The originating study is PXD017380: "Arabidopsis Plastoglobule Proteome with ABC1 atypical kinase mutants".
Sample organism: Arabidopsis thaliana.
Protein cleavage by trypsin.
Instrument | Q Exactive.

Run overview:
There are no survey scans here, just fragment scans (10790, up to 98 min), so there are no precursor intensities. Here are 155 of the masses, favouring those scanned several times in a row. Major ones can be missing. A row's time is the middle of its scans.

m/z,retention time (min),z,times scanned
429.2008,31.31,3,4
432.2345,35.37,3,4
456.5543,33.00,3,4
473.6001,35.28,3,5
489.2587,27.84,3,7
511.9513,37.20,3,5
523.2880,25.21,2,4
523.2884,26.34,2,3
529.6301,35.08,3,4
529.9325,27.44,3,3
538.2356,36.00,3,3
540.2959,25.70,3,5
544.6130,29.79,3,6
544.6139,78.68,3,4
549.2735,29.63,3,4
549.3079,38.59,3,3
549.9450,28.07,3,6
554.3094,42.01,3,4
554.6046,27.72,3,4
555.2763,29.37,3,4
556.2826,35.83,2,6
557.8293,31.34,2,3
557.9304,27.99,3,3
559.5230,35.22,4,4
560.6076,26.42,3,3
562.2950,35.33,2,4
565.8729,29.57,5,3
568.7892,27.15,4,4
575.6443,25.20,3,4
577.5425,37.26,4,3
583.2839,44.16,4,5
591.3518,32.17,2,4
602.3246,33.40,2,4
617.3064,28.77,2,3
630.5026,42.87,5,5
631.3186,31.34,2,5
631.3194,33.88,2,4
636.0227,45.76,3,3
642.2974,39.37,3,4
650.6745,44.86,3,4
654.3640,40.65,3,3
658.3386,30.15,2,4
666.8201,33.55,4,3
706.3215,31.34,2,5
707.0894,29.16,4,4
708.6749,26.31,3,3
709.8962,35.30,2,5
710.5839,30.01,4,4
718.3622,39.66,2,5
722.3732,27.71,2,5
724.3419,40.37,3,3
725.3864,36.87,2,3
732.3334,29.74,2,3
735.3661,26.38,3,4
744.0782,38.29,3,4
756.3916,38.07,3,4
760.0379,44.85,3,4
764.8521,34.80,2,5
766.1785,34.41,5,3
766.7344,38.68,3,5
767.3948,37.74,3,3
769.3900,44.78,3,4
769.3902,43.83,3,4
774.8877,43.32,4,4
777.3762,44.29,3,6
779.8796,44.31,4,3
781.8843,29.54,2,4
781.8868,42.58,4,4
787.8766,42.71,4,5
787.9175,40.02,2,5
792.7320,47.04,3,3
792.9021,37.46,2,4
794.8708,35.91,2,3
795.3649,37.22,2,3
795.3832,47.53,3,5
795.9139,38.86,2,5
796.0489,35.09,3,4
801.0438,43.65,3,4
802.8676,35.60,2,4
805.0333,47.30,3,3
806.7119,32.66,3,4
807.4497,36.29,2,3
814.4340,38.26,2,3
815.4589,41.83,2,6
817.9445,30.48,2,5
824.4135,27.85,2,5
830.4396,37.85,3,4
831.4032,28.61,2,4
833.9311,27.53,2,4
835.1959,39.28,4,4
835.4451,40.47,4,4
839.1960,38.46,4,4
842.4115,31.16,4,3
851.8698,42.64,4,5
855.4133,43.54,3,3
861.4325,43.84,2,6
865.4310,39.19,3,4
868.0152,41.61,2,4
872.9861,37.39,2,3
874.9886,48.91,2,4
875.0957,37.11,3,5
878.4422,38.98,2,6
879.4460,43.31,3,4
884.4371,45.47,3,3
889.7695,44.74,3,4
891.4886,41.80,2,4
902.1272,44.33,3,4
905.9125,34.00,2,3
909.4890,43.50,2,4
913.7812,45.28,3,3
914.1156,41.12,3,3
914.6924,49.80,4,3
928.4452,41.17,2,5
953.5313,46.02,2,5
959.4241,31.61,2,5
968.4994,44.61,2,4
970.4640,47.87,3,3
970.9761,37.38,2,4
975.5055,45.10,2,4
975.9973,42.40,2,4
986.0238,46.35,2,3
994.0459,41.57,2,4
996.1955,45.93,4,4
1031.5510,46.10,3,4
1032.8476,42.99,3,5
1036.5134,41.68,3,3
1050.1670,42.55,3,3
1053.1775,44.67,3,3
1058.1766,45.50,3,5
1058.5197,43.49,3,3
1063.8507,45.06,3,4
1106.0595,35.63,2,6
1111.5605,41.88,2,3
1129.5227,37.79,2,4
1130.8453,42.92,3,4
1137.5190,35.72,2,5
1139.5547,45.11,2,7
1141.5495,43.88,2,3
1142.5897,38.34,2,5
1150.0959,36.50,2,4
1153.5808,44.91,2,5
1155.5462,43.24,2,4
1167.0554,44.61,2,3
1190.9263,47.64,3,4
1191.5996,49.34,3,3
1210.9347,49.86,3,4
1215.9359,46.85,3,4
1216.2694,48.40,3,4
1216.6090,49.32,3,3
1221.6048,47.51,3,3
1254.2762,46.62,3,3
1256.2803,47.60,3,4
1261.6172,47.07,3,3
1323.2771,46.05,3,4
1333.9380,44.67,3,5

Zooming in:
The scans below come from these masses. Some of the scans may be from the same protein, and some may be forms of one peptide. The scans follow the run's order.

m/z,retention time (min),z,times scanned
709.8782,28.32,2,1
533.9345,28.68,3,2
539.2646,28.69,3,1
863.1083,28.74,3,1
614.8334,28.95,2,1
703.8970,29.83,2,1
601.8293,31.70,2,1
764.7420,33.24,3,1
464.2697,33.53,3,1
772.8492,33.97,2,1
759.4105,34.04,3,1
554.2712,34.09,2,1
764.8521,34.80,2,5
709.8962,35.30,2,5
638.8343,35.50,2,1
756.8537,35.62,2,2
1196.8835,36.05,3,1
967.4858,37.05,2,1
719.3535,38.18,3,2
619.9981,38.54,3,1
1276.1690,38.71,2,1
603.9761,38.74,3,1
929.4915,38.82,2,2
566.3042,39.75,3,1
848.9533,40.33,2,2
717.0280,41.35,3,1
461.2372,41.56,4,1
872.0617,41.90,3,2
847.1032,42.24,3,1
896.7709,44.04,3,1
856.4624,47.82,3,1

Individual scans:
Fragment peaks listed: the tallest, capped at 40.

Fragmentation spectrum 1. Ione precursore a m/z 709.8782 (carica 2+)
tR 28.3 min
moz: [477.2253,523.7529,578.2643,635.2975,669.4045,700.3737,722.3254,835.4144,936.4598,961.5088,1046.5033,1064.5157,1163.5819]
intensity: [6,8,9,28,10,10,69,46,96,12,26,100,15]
Fragment matches: 477.2253: y4+, 578.2643: y5+, 635.2975: y6+, 722.3254: y7+, 835.4144: y8+, 936.4598: y9+, 1064.5157: y10+, 1163.5819: y11+, 1046.5033: y10-H2O+, 523.7529: y10-H2O++
First choice: IAAVQTLSGTGAC[+71.0371]R
Confidence: fairly confident
Source protein: Aspartate aminotransferase, mitochondrial (ASP1, P46643)

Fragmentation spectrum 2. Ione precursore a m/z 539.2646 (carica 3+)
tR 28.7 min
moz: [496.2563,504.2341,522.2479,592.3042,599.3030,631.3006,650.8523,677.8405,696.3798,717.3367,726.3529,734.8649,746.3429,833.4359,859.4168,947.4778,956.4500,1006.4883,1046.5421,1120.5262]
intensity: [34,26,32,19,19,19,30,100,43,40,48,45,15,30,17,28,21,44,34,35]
Fragment matches: 496.2563: y3+, 696.3798: y5+, 833.4359: y6+, 947.4778: y7+, 1046.5421: y8+, 592.3042: y9++, 677.8405: y12++, 734.8649: y13++, 504.2341: b10++, 1120.5262: b11+, 726.3529: y13-NH3++
First choice: FNGGGHVNHSIFW[Oxidation]K
Confidence: leaning
Source protein: Superoxide dismutase [Mn] 1, mitochondrial (MSD1, O81235), if the peptide is right

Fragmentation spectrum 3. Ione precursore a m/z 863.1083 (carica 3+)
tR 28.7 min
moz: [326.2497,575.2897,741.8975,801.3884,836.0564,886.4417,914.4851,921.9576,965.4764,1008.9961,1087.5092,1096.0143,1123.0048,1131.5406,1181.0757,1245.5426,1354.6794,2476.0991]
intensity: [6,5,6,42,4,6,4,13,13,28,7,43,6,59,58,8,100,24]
Fragment matches: 575.2897: y5+, 801.3884: y7+, 914.4851: y8+, 1354.6794: y12+, 741.8975: y13++, 886.4417: y16++, 921.9576: y17++, 965.4764: y18++, 1008.9961: y19++, 1096.0143: y20++, 1131.5406: y21++, 1181.0757: y22++, 326.2497: b3+, 1123.0048: y21-NH3++, 1087.5092: b11-H2O+
First choice: IIVAC[+71.0371]SSAGTMKPTQNLPEGQQSR
Confidence: fairly confident
Source protein: Rhodanese-like domain-containing protein 14, chloroplastic (At4g27700, Q94A65)

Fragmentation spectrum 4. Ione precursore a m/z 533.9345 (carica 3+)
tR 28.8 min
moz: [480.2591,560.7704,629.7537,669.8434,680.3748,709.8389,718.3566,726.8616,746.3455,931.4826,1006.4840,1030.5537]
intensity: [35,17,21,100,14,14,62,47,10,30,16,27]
Fragment matches: 480.2591: y3+, 680.3748: y5+, 931.4826: y7+, 1030.5537: y8+, 669.8434: y12++, 726.8616: y13++, 560.7704: b11++, 718.3566: y13-NH3++
First choice: FNGGGHVNHSIFWK
Confidence: fairly confident
Source protein: Superoxide dismutase [Mn] 1, mitochondrial (MSD1, O81235)

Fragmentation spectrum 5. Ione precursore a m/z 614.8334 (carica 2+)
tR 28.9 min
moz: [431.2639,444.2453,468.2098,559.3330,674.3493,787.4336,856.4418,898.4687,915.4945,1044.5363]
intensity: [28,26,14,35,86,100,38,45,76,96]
Fragment matches: 431.2639: y4+, 674.3493: y6+, 787.4336: y7+, 915.4945: y8+, 1044.5363: y9+, 898.4687: y8-NH3+
First choice: ALEQLDQAVNK
Confidence: confident
Source protein: Superoxide dismutase [Mn] 1, mitochondrial (MSD1, O81235)

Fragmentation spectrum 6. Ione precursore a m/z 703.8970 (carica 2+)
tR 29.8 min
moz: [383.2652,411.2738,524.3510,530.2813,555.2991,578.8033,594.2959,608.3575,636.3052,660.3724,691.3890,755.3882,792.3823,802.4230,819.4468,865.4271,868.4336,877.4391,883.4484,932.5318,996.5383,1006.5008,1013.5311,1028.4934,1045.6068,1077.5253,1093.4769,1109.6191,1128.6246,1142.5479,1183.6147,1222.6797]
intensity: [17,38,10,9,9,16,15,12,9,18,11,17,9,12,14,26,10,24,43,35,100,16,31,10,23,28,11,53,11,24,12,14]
Fragment matches: 608.3575: y5+, 755.3882: y6+, 883.4484: y7+, 996.5383: y8+, 1109.6191: y9+, 1222.6797: y10+, 660.3724: y11++, 524.3510: b5+, 691.3890: y6-CH4SO+, 819.4468: y7-CH4SO+, 932.5318: y8-CH4SO+
First choice: SPLLLQM[Oxidation]NPIHK
Confidence: confident
Source protein: Glutathione S-transferase U19 (GSTU19, Q9ZRW8) (or a close relative)

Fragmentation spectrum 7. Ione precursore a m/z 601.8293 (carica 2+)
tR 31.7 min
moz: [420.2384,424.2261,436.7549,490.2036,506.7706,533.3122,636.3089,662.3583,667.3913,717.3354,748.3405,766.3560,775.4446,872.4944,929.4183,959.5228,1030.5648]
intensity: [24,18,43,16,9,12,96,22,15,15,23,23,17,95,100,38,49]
Fragment matches: 533.3122: y4+, 662.3583: y5+, 775.4446: y6+, 872.4944: y7+, 436.7549: y7++, 959.5228: y8+, 1030.5648: y9+, 506.7706: y9-H2O++
First choice: TAASPLEIC[+71.0371]VK
Confidence: fairly confident
Source protein: Valyl-tRNA synthetase (AT9943_LOCUS19329, A0A7G2F850)

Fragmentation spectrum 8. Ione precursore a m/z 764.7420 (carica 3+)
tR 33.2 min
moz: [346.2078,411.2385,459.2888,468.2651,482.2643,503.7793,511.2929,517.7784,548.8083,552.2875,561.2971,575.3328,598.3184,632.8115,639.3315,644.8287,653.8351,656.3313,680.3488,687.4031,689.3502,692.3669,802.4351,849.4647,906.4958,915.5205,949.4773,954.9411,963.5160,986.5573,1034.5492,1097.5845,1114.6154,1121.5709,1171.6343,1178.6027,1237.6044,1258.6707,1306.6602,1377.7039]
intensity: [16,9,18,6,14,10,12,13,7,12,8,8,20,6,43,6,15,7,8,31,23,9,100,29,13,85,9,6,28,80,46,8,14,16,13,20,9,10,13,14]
Fragment matches: 346.2078: y3+, 459.2888: y4+, 687.4031: y6+, 802.4351: y7+, 915.5205: y8+, 986.5573: y9+, 1114.6154: y10+, 1171.6343: y11+, 1258.6707: y12+, 639.3315: b5+, 849.4647: b7+, 906.4958: b8+, 963.5160: b9+, 482.2643: b9++, 1034.5492: b10+, 517.7784: b10++, 1121.5709: b11+, 561.2971: b11++, 1178.6027: b12+, 1306.6602: b13+, 653.8351: b13++, 1377.7039: b14+, 689.3502: b14++, 1097.5845: y10-NH3+, 548.8083: y10-H2O++, 575.3328: b5-CH4SO+, 552.2875: b11-H2O++, 644.8287: b13-H2O++, 680.3488: b14-H2O++
First choice: IM[Oxidation]IHQPLGGASGQAIDVEIQAK
Confidence: confident
Source protein: ATP-dependent Clp protease proteolytic subunit 4, chloroplastic (CLPP4, Q94B60)

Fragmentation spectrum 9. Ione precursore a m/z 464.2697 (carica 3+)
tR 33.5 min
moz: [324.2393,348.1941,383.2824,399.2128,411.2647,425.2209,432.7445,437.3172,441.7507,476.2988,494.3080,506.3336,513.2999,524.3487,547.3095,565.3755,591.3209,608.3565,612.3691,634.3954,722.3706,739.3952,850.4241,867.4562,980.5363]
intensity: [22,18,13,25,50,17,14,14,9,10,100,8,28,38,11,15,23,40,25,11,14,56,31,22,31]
Compared with scan 6, this peptide measures about 15.99 Da lighter. The peaks in common include scan 6's b5+ and y5+. Moved by the same mass: scan 6's y6+ to 739.3952, y7+ to 867.4562, y8+ to 980.5363.
Fragment matches: 494.3080: y4+, 608.3565: y5+, 739.3952: y6+, 867.4562: y7+, 980.5363: y8+, 547.3095: y9++, 411.2647: b4+, 524.3487: b5+, 476.2988: y4-H2O+, 591.3209: y5-NH3+, 722.3706: y6-NH3+, 850.4241: y7-NH3+, 506.3336: b5-H2O+, 634.3954: b6-H2O+, 437.3172: int PLLL, 565.3755: int PLLLQ
First choice: SPLLLQMNPIHK
Confidence: confident
Source protein: Glutathione S-transferase U19 (GSTU19, Q9ZRW8) (or a close relative)

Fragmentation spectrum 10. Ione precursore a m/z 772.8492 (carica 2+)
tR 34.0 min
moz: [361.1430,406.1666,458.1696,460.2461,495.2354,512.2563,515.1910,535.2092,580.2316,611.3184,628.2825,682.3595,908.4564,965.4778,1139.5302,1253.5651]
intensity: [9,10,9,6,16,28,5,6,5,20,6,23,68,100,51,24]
Fragment matches: 512.2563: y3+, 611.3184: y4+, 682.3595: y5+, 908.4564: y7+, 965.4778: y8+, 1139.5302: y9+, 1253.5651: y10+, 406.1666: b4+, 580.2316: b5+, 495.2354: y3-NH3+, 458.1696: int C[+71.0371]GPE
First choice: YGANC[+71.0371]GPEAVW[+31.9898]FK
Confidence: tentative
Source protein: Chlorophyll a-b binding protein CP26, chloroplastic (LHCB5, Q9XF89), if the peptide is right

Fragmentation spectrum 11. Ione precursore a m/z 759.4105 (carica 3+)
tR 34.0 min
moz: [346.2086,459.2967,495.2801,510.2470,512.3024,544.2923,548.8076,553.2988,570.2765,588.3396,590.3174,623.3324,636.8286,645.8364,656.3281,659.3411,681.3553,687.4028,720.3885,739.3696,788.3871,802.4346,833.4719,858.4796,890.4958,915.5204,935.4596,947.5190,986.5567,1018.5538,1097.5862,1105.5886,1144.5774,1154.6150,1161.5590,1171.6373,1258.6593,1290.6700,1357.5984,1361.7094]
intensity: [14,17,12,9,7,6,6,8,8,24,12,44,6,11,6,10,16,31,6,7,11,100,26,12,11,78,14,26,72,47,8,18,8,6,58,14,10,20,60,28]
Compared with scan 8, the neutral mass is about 15.99 Da lighter. Shared peaks include that scan's y3+, y4+, y6+, y7+, y8+, y9+, y11+ and y12+. Moved by the same mass: that scan's b5+ to 623.3324, b7+ to 833.4719, b8+ to 890.4958, b9+ to 947.5190, b10+ to 1018.5538.
Fragment matches: 346.2086: y3+, 459.2967: y4+, 588.3396: y5+, 687.4028: y6+, 802.4346: y7+, 915.5204: y8+, 986.5567: y9+, 1171.6373: y11+, 1258.6593: y12+, 495.2801: b4+, 623.3324: b5+, 720.3885: b6+, 833.4719: b7+, 890.4958: b8+, 947.5190: b9+, 1018.5538: b10+, 1105.5886: b11+, 553.2988: b11++, 1290.6700: b13+, 645.8364: b13++, 1361.7094: b14+, 681.3553: b14++, 1097.5862: y10-NH3+, 548.8076: y10-H2O++, 1154.6150: y11-NH3+, 544.2923: b11-H2O++, 636.8286: b13-H2O++
First choice: IMIHQPLGGASGQAIDVEIQAK
Confidence: confident
Source protein: ATP-dependent Clp protease proteolytic subunit 4, chloroplastic (CLPP4, Q94B60)

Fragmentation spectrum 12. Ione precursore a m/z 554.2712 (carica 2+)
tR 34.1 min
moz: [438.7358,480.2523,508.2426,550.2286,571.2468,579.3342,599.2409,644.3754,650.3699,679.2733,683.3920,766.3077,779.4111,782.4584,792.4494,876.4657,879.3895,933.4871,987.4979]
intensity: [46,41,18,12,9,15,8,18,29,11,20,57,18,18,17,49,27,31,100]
Fragment matches: 579.3342: y4+, 650.3699: y5+, 779.4111: y6+, 876.4657: y7+, 438.7358: y7++, 933.4871: y8+
First choice: C[+71.0371]GPEAVWFK
Confidence: fairly confident
Source protein: Chlorophyll a-b binding protein CP26, chloroplastic (LHCB5, Q9XF89)

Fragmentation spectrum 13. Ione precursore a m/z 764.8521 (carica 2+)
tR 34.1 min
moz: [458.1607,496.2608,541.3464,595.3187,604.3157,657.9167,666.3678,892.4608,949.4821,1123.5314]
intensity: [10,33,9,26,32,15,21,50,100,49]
Fragment matches: 496.2608: y3+, 595.3187: y4+, 666.3678: y5+, 892.4608: y7+, 949.4821: y8+, 1123.5314: y9+
First choice: YGANC[+71.0371]GPEAVW[+15.9949]FK
Confidence: tentative
Source protein: Chlorophyll a-b binding protein CP26, chloroplastic (LHCB5, Q9XF89), if the peptide is right

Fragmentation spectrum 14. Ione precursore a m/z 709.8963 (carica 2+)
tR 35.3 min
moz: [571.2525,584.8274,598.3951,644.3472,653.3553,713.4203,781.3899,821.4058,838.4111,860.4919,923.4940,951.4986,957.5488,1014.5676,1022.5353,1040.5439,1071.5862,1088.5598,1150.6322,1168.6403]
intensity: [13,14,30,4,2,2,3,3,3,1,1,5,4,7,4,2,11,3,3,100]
Fragment matches: 598.3951: y6+, 713.4203: y7+, 860.4919: y8+, 957.5488: y9+, 1014.5676: y10+, 1071.5862: y11+, 1168.6403: y12+, 584.8274: y12++, 653.3553: y13++, 821.4058: b8+, 1088.5598: b11+, 1150.6322: y12-H2O+, 644.3472: y13-H2O++, 571.2525: int PGGPFD
First choice: LHPGGPFDPLGLAK
Confidence: confident
Source protein: Chlorophyll a-b binding protein CP26, chloroplastic (LHCB5, Q9XF89)

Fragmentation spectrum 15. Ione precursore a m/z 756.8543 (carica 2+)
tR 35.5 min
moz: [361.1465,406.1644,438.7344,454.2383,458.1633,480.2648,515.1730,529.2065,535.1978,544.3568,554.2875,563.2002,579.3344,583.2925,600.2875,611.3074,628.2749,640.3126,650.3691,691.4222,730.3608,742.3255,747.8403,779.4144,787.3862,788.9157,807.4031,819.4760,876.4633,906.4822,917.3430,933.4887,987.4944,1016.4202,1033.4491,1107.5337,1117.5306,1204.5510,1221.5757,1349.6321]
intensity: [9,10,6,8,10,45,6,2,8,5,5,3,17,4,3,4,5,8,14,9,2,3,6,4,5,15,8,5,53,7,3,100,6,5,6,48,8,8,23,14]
Relative to scan 12, this peptide measures about 405.17 Da heavier. Recurring here: that scan's y4+, y5+, y6+, y7+, y7++ and y8+.
Fragment matches: 480.2648: y3+, 579.3344: y4+, 650.3691: y5+, 779.4144: y6+, 876.4633: y7+, 438.7344: y7++, 933.4887: y8+, 1107.5337: y9+, 1221.5757: y10+, 1349.6321: y12+, 1033.4491: b10+, 1204.5510: y10-NH3+, 563.2002: b5-NH3+, 917.3430: b9-NH3+, 1016.4202: b10-NH3+, 747.8403: precursor-H2O++, 583.2925: int PEAVW, 730.3608: int PEAVWF
First choice: YGANC[+71.0371]GPEAVWFK
Confidence: fairly confident
Source protein: Chlorophyll a-b binding protein CP26, chloroplastic (LHCB5, Q9XF89)

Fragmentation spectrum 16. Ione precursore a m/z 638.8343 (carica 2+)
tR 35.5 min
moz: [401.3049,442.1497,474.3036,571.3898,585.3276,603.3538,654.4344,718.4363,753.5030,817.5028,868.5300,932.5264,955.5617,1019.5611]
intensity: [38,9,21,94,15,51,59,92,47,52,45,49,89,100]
Fragment matches: 571.3898: y5+, 718.4363: y6+, 817.5028: y7+, 932.5264: y8+, 1019.5611: y9+, 654.4344: y6-CH4SO+, 753.5030: y7-CH4SO+, 868.5300: y8-CH4SO+, 955.5617: y9-CH4SO+
First choice: GAESDVM[Oxidation]GLLLR
Confidence: fairly confident
Source protein: ATP-dependent Clp protease proteolytic subunit 4, chloroplastic (CLPP4, Q94B60)

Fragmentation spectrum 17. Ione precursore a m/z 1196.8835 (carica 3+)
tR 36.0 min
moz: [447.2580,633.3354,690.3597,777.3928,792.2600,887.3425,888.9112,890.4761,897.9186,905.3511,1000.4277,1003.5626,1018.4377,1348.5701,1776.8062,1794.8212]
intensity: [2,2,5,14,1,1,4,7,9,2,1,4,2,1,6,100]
Fragment matches: 897.9186: y15++, 1794.8212: b16+, 888.9112: y15-H2O++, 1776.8062: b16-H2O+
First choice: FADFNLMPPDWGANFAPWVSTMAQAYPC[+71.0371]LEK
Confidence: tentative
Source protein: Transport inhibitor response 1-like protein (At5g49980, Q9LTX2), if the peptide is right

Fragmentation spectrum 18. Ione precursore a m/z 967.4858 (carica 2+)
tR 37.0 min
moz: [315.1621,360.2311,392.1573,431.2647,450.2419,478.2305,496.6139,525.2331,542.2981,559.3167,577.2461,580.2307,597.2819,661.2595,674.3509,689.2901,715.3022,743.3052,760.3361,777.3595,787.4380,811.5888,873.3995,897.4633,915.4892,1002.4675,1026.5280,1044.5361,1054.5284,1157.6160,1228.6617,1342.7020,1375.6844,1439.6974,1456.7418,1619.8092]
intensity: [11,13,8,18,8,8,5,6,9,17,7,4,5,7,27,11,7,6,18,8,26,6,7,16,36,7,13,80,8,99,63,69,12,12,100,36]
Compared with scan 5, this peptide measures about 705.30 Da heavier. Recurring here: scan 5's y4+, y6+, y7+, y8+ and y9+.
Fragment matches: 360.2311: y3+, 431.2647: y4+, 559.3167: y5+, 674.3509: y6+, 787.4380: y7+, 915.4892: y8+, 1044.5361: y9+, 1157.6160: y10+, 1228.6617: y11+, 1342.7020: y12+, 1456.7418: y13+, 1619.8092: y14+, 315.1621: b3+, 478.2305: b4+, 777.3595: b7+, 542.2981: y5-NH3+, 897.4633: y8-H2O+, 1026.5280: y9-H2O+, 1439.6974: y13-NH3+, 689.2901: b6-NH3+, 760.3361: b7-NH3+, 873.3995: b8-NH3+, 1002.4675: b9-NH3+, 392.1573: int NYN
First choice: VTNYNNALEQLDQAVNK
Confidence: confident
Source protein: Superoxide dismutase [Mn] 1, mitochondrial (MSD1, O81235)

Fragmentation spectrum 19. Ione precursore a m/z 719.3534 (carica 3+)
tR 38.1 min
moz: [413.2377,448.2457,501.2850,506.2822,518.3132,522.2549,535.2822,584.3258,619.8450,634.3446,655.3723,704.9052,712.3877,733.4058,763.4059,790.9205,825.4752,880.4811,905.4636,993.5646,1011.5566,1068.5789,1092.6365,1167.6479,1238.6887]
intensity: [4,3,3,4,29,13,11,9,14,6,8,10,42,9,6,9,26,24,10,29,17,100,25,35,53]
Fragment matches: 518.3132: y4+, 655.3723: y5+, 712.3877: y6+, 825.4752: y7+, 413.2377: y7++, 1011.5566: y8+, 506.2822: y8++, 1068.5789: y9+, 1167.6479: y10+, 584.3258: y10++, 1238.6887: y11+, 619.8450: y11++, 704.9052: y13++, 790.9205: y15++, 905.4636: y17++, 501.2850: y4-NH3+
First choice: AGSMDNGDGIAVGWLGHPVFR
Confidence: confident
Source protein: Photosystem II CP47 reaction center protein (psbB, P56777)

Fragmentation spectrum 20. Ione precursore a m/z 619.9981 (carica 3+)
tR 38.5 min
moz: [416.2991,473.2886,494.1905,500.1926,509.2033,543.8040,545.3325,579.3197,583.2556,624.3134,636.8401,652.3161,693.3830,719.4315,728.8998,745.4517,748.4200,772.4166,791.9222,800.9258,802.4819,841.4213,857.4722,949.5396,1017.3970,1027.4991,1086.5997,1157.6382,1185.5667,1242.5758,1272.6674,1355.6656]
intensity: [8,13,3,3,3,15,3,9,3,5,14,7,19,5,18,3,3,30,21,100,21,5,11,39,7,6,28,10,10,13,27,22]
Fragment matches: 545.3325: y5+, 745.4517: y7+, 802.4819: y8+, 949.5396: y9+, 1086.5997: y10+, 543.8040: y10++, 1157.6382: y11+, 579.3197: y11++, 1272.6674: y12+, 636.8401: y12++, 693.3830: y13++, 728.8998: y14++, 772.4166: y15++, 800.9258: y16++, 857.4722: y17++, 791.9222: y16-H2O++
First choice: GSLGSAIDAHFGSLEGLVK
Confidence: confident
Source protein: Superoxide dismutase [Mn] 1, mitochondrial (MSD1, O81235)

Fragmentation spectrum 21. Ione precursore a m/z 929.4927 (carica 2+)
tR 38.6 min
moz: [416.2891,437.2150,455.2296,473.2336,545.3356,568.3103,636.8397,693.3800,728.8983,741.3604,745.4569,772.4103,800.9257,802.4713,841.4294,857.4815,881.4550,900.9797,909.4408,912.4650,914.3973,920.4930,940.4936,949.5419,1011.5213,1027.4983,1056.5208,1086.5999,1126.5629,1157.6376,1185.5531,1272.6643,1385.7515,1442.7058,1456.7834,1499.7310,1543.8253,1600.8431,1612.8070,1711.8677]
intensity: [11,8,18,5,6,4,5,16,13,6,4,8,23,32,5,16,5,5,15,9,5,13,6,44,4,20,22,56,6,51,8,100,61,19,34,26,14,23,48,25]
Same neutral mass as scan 20, at another charge and at about the same time. Shared peaks include scan 20's y11+, y12+, y12++, y13++, y14++, y15++, y16++ and y17++.
Fragment matches: 416.2891: y4+, 545.3356: y5+, 745.4569: y7+, 802.4713: y8+, 949.5419: y9+, 1086.5999: y10+, 1157.6376: y11+, 1272.6643: y12+, 636.8397: y12++, 1385.7515: y13+, 693.3800: y13++, 1456.7834: y14+, 728.8983: y14++, 1543.8253: y15+, 772.4103: y15++, 1600.8431: y16+, 800.9257: y16++, 857.4815: y17++, 900.9797: y18++, 473.2336: b6+, 909.4408: b10+, 455.2296: b10++, 1056.5208: b11+, 1442.7058: b15+, 1499.7310: b16+, 1612.8070: b17+, 1711.8677: b18+, 568.3103: b7-H2O+, 741.3604: b16-H2O++, 881.4550: a10+, 920.4930: precursor-H2O++, 437.2150: int IDAH
First choice: GSLGSAIDAHFGSLEGLVK
Confidence: confident
Source protein: Superoxide dismutase [Mn] 1, mitochondrial (MSD1, O81235)

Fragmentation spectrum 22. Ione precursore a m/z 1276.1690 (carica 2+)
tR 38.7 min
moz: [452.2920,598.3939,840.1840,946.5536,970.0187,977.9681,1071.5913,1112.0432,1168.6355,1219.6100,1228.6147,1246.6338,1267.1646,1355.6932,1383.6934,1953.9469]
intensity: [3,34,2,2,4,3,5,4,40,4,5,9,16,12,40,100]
Relative to scan 14, the neutral mass is about 1132.55 Da heavier. Shared peaks include scan 14's y6+, y11+ and y12+. Moved by the same mass, divided by the ion's charge: scan 14's b8+ to 1953.9469 (b18+ here), y13++ to 1219.6100 (y23++ here).
Fragment matches: 598.3939: y6+, 1071.5913: y11+, 1168.6355: y12+, 1219.6100: y23++, 1246.6338: b11+, 1383.6934: b12+, 1953.9469: b18+, 1228.6147: b11-H2O+, 1355.6932: a12+, 1267.1646: precursor-H2O++
First choice: ITNGLDFEDKLHPGGPFDPLGLAK
Confidence: tentative
Source protein: Chlorophyll a-b binding protein CP26, chloroplastic (LHCB5, Q9XF89), if the peptide is right

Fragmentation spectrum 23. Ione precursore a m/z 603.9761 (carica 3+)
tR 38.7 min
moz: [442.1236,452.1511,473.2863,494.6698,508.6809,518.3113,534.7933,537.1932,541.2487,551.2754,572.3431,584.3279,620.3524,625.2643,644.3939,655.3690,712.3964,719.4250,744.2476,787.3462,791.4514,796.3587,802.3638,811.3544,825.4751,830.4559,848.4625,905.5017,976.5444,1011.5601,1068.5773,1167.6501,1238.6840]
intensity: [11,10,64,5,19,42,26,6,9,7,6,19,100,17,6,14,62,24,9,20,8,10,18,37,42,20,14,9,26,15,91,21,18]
Relative to scan 19, the neutral mass is about 346.13 Da lighter. Recurring here: that scan's y5+, y6+, y7+, y8+, y9+, y10+, y10++ and y11+.
Fragment matches: 518.3113: y4+, 655.3690: y5+, 712.3964: y6+, 825.4751: y7+, 1011.5601: y8+, 1068.5773: y9+, 534.7933: y9++, 1167.6501: y10+, 584.3279: y10++, 1238.6840: y11+, 442.1236: b5-NH3+, 625.2643: b7-H2O+
First choice: DNGDGIAVGWLGHPVFR
Confidence: confident
Source protein: Photosystem II CP47 reaction center protein (psbB, P56777)

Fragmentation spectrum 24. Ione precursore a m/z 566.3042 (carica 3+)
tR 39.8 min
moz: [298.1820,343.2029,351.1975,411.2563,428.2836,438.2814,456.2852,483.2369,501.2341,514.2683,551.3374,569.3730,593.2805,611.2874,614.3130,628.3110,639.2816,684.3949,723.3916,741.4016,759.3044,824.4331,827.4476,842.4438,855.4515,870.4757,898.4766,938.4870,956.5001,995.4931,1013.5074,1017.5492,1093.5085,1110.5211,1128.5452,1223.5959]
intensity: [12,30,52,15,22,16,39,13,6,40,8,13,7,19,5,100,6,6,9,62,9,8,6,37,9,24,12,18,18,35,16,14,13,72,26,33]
Fragment matches: 351.1975: y3+, 514.2683: y4+, 628.3110: y5+, 842.4438: y7+, 1013.5074: y9+, 1128.5452: y10+, 343.2029: b4+, 456.2852: b5+, 569.3730: b6+, 684.3949: b7+, 741.4016: b8+, 855.4515: b9+, 956.5001: b10+, 611.2874: y5-NH3+, 824.4331: y7-H2O+, 995.4931: y9-H2O+, 1110.5211: y10-H2O+, 1223.5959: y11-H2O+, 723.3916: b8-H2O+, 938.4870: b10-H2O+
First choice: TGALLLDGNTLNYFGK
Confidence: confident
Source protein: Chlorophyll a-b binding protein CP26, chloroplastic (LHCB5, Q9XF89)

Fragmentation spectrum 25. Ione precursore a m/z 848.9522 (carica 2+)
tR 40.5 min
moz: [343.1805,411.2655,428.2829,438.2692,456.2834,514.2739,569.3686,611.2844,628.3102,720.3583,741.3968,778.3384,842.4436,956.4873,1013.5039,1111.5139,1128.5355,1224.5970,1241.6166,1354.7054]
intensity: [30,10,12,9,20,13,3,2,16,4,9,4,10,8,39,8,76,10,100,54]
Same neutral mass as scan 24, in a different charge state. Shared peaks include scan 24's b5+, b6+, y4+, y5+, y7+, y9+ and y10+.
Fragment matches: 514.2739: y4+, 628.3102: y5+, 741.3968: y6+, 842.4436: y7+, 1013.5039: y9+, 1128.5355: y10+, 1241.6166: y11+, 1354.7054: y12+, 456.2834: b5+, 569.3686: b6+, 611.2844: y5-NH3+, 1111.5139: y10-NH3+, 1224.5970: y11-NH3+, 438.2692: b5-H2O+
First choice: TGALLLDGNTLNYFGK
Confidence: confident
Source protein: Chlorophyll a-b binding protein CP26, chloroplastic (LHCB5, Q9XF89)

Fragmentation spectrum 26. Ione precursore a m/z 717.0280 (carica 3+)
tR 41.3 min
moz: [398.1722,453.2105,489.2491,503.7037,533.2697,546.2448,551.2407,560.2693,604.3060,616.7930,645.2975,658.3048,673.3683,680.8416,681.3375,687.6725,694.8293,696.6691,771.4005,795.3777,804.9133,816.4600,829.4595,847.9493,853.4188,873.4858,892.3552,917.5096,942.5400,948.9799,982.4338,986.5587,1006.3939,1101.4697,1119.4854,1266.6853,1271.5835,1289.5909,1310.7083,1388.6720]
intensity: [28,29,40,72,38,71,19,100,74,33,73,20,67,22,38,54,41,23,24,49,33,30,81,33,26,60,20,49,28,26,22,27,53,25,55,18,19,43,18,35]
Fragment matches: 533.2697: y5+, 604.3060: y6+, 816.4600: y8+, 917.5096: y9+, 892.3552: b8+, 1006.3939: b9+, 503.7037: b9++, 1119.4854: b10+, 616.7930: b11++, 1101.4697: b10-H2O+, 551.2407: b10-H2O++, 658.3048: b12-H2O++
First choice: HLSDPFGNNLLTVIAGTAER plus an aluminium ion in place of three protons (+23.958 Da), site not determined
Confidence: tentative
Source protein: Chlorophyll a-b binding protein CP26, chloroplastic (LHCB5, Q9XF89), if the peptide is right

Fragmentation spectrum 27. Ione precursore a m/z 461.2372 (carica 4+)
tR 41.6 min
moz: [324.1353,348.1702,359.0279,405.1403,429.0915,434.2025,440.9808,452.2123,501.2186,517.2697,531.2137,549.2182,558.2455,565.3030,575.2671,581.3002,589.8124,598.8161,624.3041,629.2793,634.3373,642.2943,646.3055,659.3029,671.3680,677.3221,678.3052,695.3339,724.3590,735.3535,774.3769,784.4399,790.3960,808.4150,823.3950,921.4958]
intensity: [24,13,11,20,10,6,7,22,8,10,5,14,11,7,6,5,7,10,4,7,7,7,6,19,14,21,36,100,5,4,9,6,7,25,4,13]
Fragment matches: 695.3339: y6+, 348.1702: y6++, 808.4150: y7+, 921.4958: y8+, 598.8161: y11++, 634.3373: y12++, 575.2671: b5+, 646.3055: b6+, 677.3221: y6-H2O+, 678.3052: y6-NH3+, 589.8124: y11-H2O++
First choice: WAM[Oxidation]LGAAGFIIPEALNK + an aluminium ion in place of three protons (+23.958 Da) (site open)
Confidence: doubtful
Lower-ranked matches: W[Oxidation]AMLGAAGFIIPEALNK plus an aluminium ion in place of three protons (+23.958 Da), site not determined (doubtful)
These differ only in where the modification sits.
Source protein: Chlorophyll a-b binding protein CP26, chloroplastic (LHCB5, Q9XF89), if the peptide is right

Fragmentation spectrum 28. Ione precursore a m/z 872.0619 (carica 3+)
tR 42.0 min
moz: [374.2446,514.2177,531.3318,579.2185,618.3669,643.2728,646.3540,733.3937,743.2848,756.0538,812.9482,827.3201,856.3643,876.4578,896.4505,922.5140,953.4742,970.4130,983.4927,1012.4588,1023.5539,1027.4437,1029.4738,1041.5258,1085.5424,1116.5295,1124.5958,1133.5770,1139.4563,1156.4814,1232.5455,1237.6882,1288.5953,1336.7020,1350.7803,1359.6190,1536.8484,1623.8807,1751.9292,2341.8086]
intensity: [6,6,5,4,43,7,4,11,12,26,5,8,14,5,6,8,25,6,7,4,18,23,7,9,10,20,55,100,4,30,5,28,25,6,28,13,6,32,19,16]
Fragment matches: 374.2446: y4+, 618.3669: y6+, 733.3937: y7+, 896.4505: y8+, 953.4742: y9+, 1116.5295: y10+, 1288.5953: y12+, 1359.6190: y13+, 743.2848: b6+, 856.3643: b7+, 970.4130: b8+, 1027.4437: b9+, 1156.4814: b10+, 1139.4563: b10-NH3+
First choice: SEIPEYLNGEVAGDYGYDPFGLGK + an aluminium ion in place of three protons (+23.958 Da) (site open)
Confidence: fairly confident
Source protein: Chlorophyll a-b binding protein CP26, chloroplastic (LHCB5, Q9XF89)

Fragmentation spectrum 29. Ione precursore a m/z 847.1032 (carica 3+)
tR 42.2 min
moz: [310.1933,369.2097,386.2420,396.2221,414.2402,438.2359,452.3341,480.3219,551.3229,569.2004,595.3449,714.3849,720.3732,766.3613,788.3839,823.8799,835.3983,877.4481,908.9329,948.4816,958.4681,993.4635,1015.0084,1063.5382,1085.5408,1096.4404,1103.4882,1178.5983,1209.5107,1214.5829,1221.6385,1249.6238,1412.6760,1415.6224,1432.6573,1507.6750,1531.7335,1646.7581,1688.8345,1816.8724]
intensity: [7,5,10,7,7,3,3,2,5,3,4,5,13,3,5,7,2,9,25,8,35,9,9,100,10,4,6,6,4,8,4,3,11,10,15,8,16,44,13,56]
Fragment matches: 438.2359: y3+, 551.3229: y4+, 714.3849: y5+, 877.4481: y6+, 948.4816: y7+, 1085.5408: y8+, 1214.5829: y9+, 1432.6573: y10+, 1531.7335: y11+, 766.3613: y11++, 1646.7581: y12+, 823.8799: y12++, 1816.8724: y14+, 908.9329: y14++, 958.4681: y15++, 1015.0084: y16++, 1063.5382: y17++, 414.2402: b5+, 1415.6224: y10-NH3+, 396.2221: b5-H2O+, 386.2420: a5+, 480.3219: int PLVGI, 595.3449: int PLVGID
First choice: GGSLVPLVGIDVW[Dioxidation]EHAYYLQYK
Confidence: fairly confident
Source protein: Superoxide dismutase [Mn] 1, mitochondrial (MSD1, O81235)

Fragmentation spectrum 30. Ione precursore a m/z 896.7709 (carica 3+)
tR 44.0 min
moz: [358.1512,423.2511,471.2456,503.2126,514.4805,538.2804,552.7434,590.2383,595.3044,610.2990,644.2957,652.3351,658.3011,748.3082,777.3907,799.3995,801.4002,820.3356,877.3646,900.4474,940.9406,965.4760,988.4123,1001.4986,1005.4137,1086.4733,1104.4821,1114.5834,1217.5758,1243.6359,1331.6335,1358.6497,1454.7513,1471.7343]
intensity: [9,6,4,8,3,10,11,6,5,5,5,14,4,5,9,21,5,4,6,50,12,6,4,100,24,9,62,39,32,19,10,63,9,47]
Fragment matches: 538.2804: y4+, 652.3351: y5+, 799.3995: y6+, 900.4474: y7+, 1001.4986: y8+, 1114.5834: y9+, 1243.6359: y10+, 1358.6497: y11+, 1471.7343: y12+, 590.2383: b6+, 748.3082: b8+, 877.3646: b9+, 1005.4137: b10+, 503.2126: b10++, 1104.4821: b11+, 552.7434: b11++, 1217.5758: b12+, 1086.4733: b11-H2O+, 471.2456: int LLDE
First choice: SKDSGDGTEQVLLDELTTFNDYIK
Confidence: confident
Source protein: Valyl-tRNA synthetase (AT9943_LOCUS19329, A0A7G2F850)

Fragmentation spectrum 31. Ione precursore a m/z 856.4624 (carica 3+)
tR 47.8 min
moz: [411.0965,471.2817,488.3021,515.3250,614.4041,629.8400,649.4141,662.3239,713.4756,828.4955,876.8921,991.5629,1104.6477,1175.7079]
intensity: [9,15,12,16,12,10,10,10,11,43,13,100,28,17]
Fragment matches: 515.3250: y4+, 614.4041: y5+, 713.4756: y6+, 828.4955: y7+, 991.5629: y8+, 1104.6477: y9+, 1175.7079: y10+
First choice: LFINSPGGSLSATM[Oxidation]AIYDVVQLVR
Confidence: fairly confident
Source protein: ATP-dependent Clp protease proteolytic subunit 4, chloroplastic (CLPP4, Q94B60)

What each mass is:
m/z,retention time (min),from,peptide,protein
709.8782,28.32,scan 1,IAAVQTLSGTGAC[+71.0371]R,ASP1
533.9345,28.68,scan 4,FNGGGHVNHSIFWK,MSD1
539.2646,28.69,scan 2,FNGGGHVNHSIFW[Oxidation]K (uncertain),"MSD1, if the peptide is right"
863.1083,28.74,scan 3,IIVAC[+71.0371]SSAGTMKPTQNLPEGQQSR,At4g27700
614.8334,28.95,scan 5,ALEQLDQAVNK,MSD1
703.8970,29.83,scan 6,SPLLLQM[Oxidation]NPIHK,GSTU19 (or a close relative)
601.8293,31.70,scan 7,TAASPLEIC[+71.0371]VK,Valyl-tRNA synthetase (A0A7G2F850)
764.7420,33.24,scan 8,IM[Oxidation]IHQPLGGASGQAIDVEIQAK,CLPP4
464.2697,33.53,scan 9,SPLLLQMNPIHK,GSTU19 (or a close relative)
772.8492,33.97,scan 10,YGANC[+71.0371]GPEAVW[+31.9898]FK (only a guess),"LHCB5, if the peptide is right"
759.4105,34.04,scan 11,IMIHQPLGGASGQAIDVEIQAK,CLPP4
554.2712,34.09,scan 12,C[+71.0371]GPEAVWFK,LHCB5
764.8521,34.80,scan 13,YGANC[+71.0371]GPEAVW[+15.9949]FK (only a guess),"LHCB5, if the peptide is right"
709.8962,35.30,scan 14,LHPGGPFDPLGLAK,LHCB5
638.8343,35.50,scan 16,GAESDVM[Oxidation]GLLLR,CLPP4
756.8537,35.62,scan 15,YGANC[+71.0371]GPEAVWFK,LHCB5
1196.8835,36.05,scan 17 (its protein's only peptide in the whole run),FADFNLMPPDWGANFAPWVSTMAQAYPC[+71.0371]LEK (only a guess),"At5g49980, if the peptide is right (rests on one peptide)"
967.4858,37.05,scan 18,VTNYNNALEQLDQAVNK,MSD1
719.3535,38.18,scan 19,AGSMDNGDGIAVGWLGHPVFR,psbB
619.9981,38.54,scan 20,GSLGSAIDAHFGSLEGLVK,MSD1
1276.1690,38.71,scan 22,ITNGLDFEDKLHPGGPFDPLGLAK (uncertain),"LHCB5, if the peptide is right"
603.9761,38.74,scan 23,DNGDGIAVGWLGHPVFR,psbB
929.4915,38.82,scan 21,GSLGSAIDAHFGSLEGLVK,MSD1
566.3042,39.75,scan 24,TGALLLDGNTLNYFGK,LHCB5
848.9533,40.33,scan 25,TGALLLDGNTLNYFGK,LHCB5
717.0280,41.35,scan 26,"HLSDPFGNNLLTVIAGTAER plus an aluminium ion in place of three protons (+23.958 Da), site not determined (only a guess)","LHCB5, if the peptide is right"
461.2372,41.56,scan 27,"WAM[Oxidation]LGAAGFIIPEALNK and an aluminium ion in place of three protons (+23.958 Da), position not fixed by the fragments (only a guess)","LHCB5, if the peptide is right"
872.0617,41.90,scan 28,SEIPEYLNGEVAGDYGYDPFGLGK with an aluminium ion in place of three protons (+23.958 Da) (unlocalised),LHCB5
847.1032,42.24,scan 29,GGSLVPLVGIDVW[Dioxidation]EHAYYLQYK,MSD1
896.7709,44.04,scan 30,SKDSGDGTEQVLLDELTTFNDYIK,Valyl-tRNA synthetase (A0A7G2F850)
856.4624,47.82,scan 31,LFINSPGGSLSATM[Oxidation]AIYDVVQLVR,CLPP4

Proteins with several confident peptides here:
- Scans 4, 5, 18, 20, 21 and 29: 5 peptides of Superoxide dismutase [Mn] 1, mitochondrial (MSD1, O81235). These scans cover residues 64-80, 95-108, 123-141 and 182-203 of its 231 residues. Scan 2 may belong here too.
- Scans 7 and 30: 2 peptides of Valyl-tRNA synthetase (AT9943_LOCUS19329, A0A7G2F850). These scans cover residues 559-569 and 673-696 of its 2462 residues.
- Scans 8, 11, 16 and 31: 3 peptides of ATP-dependent Clp protease proteolytic subunit 4, chloroplastic (CLPP4, Q94B60). These scans cover residues 75-86, 122-145 and 180-201 of its 292 residues.
- Scans 12, 14, 15, 24, 25 and 28: 5 peptides of Chlorophyll a-b binding protein CP26, chloroplastic (LHCB5, Q9XF89). These scans cover residues 79-102, 137-165 and 200-213 of its 280 residues. Scans 10, 13, 22, 26 and 27 may belong here too.
- Scans 19 and 23: 2 peptides of Photosystem II CP47 reaction center protein (psbB, P56777). These scans cover residues 327-347 of its 508 residues.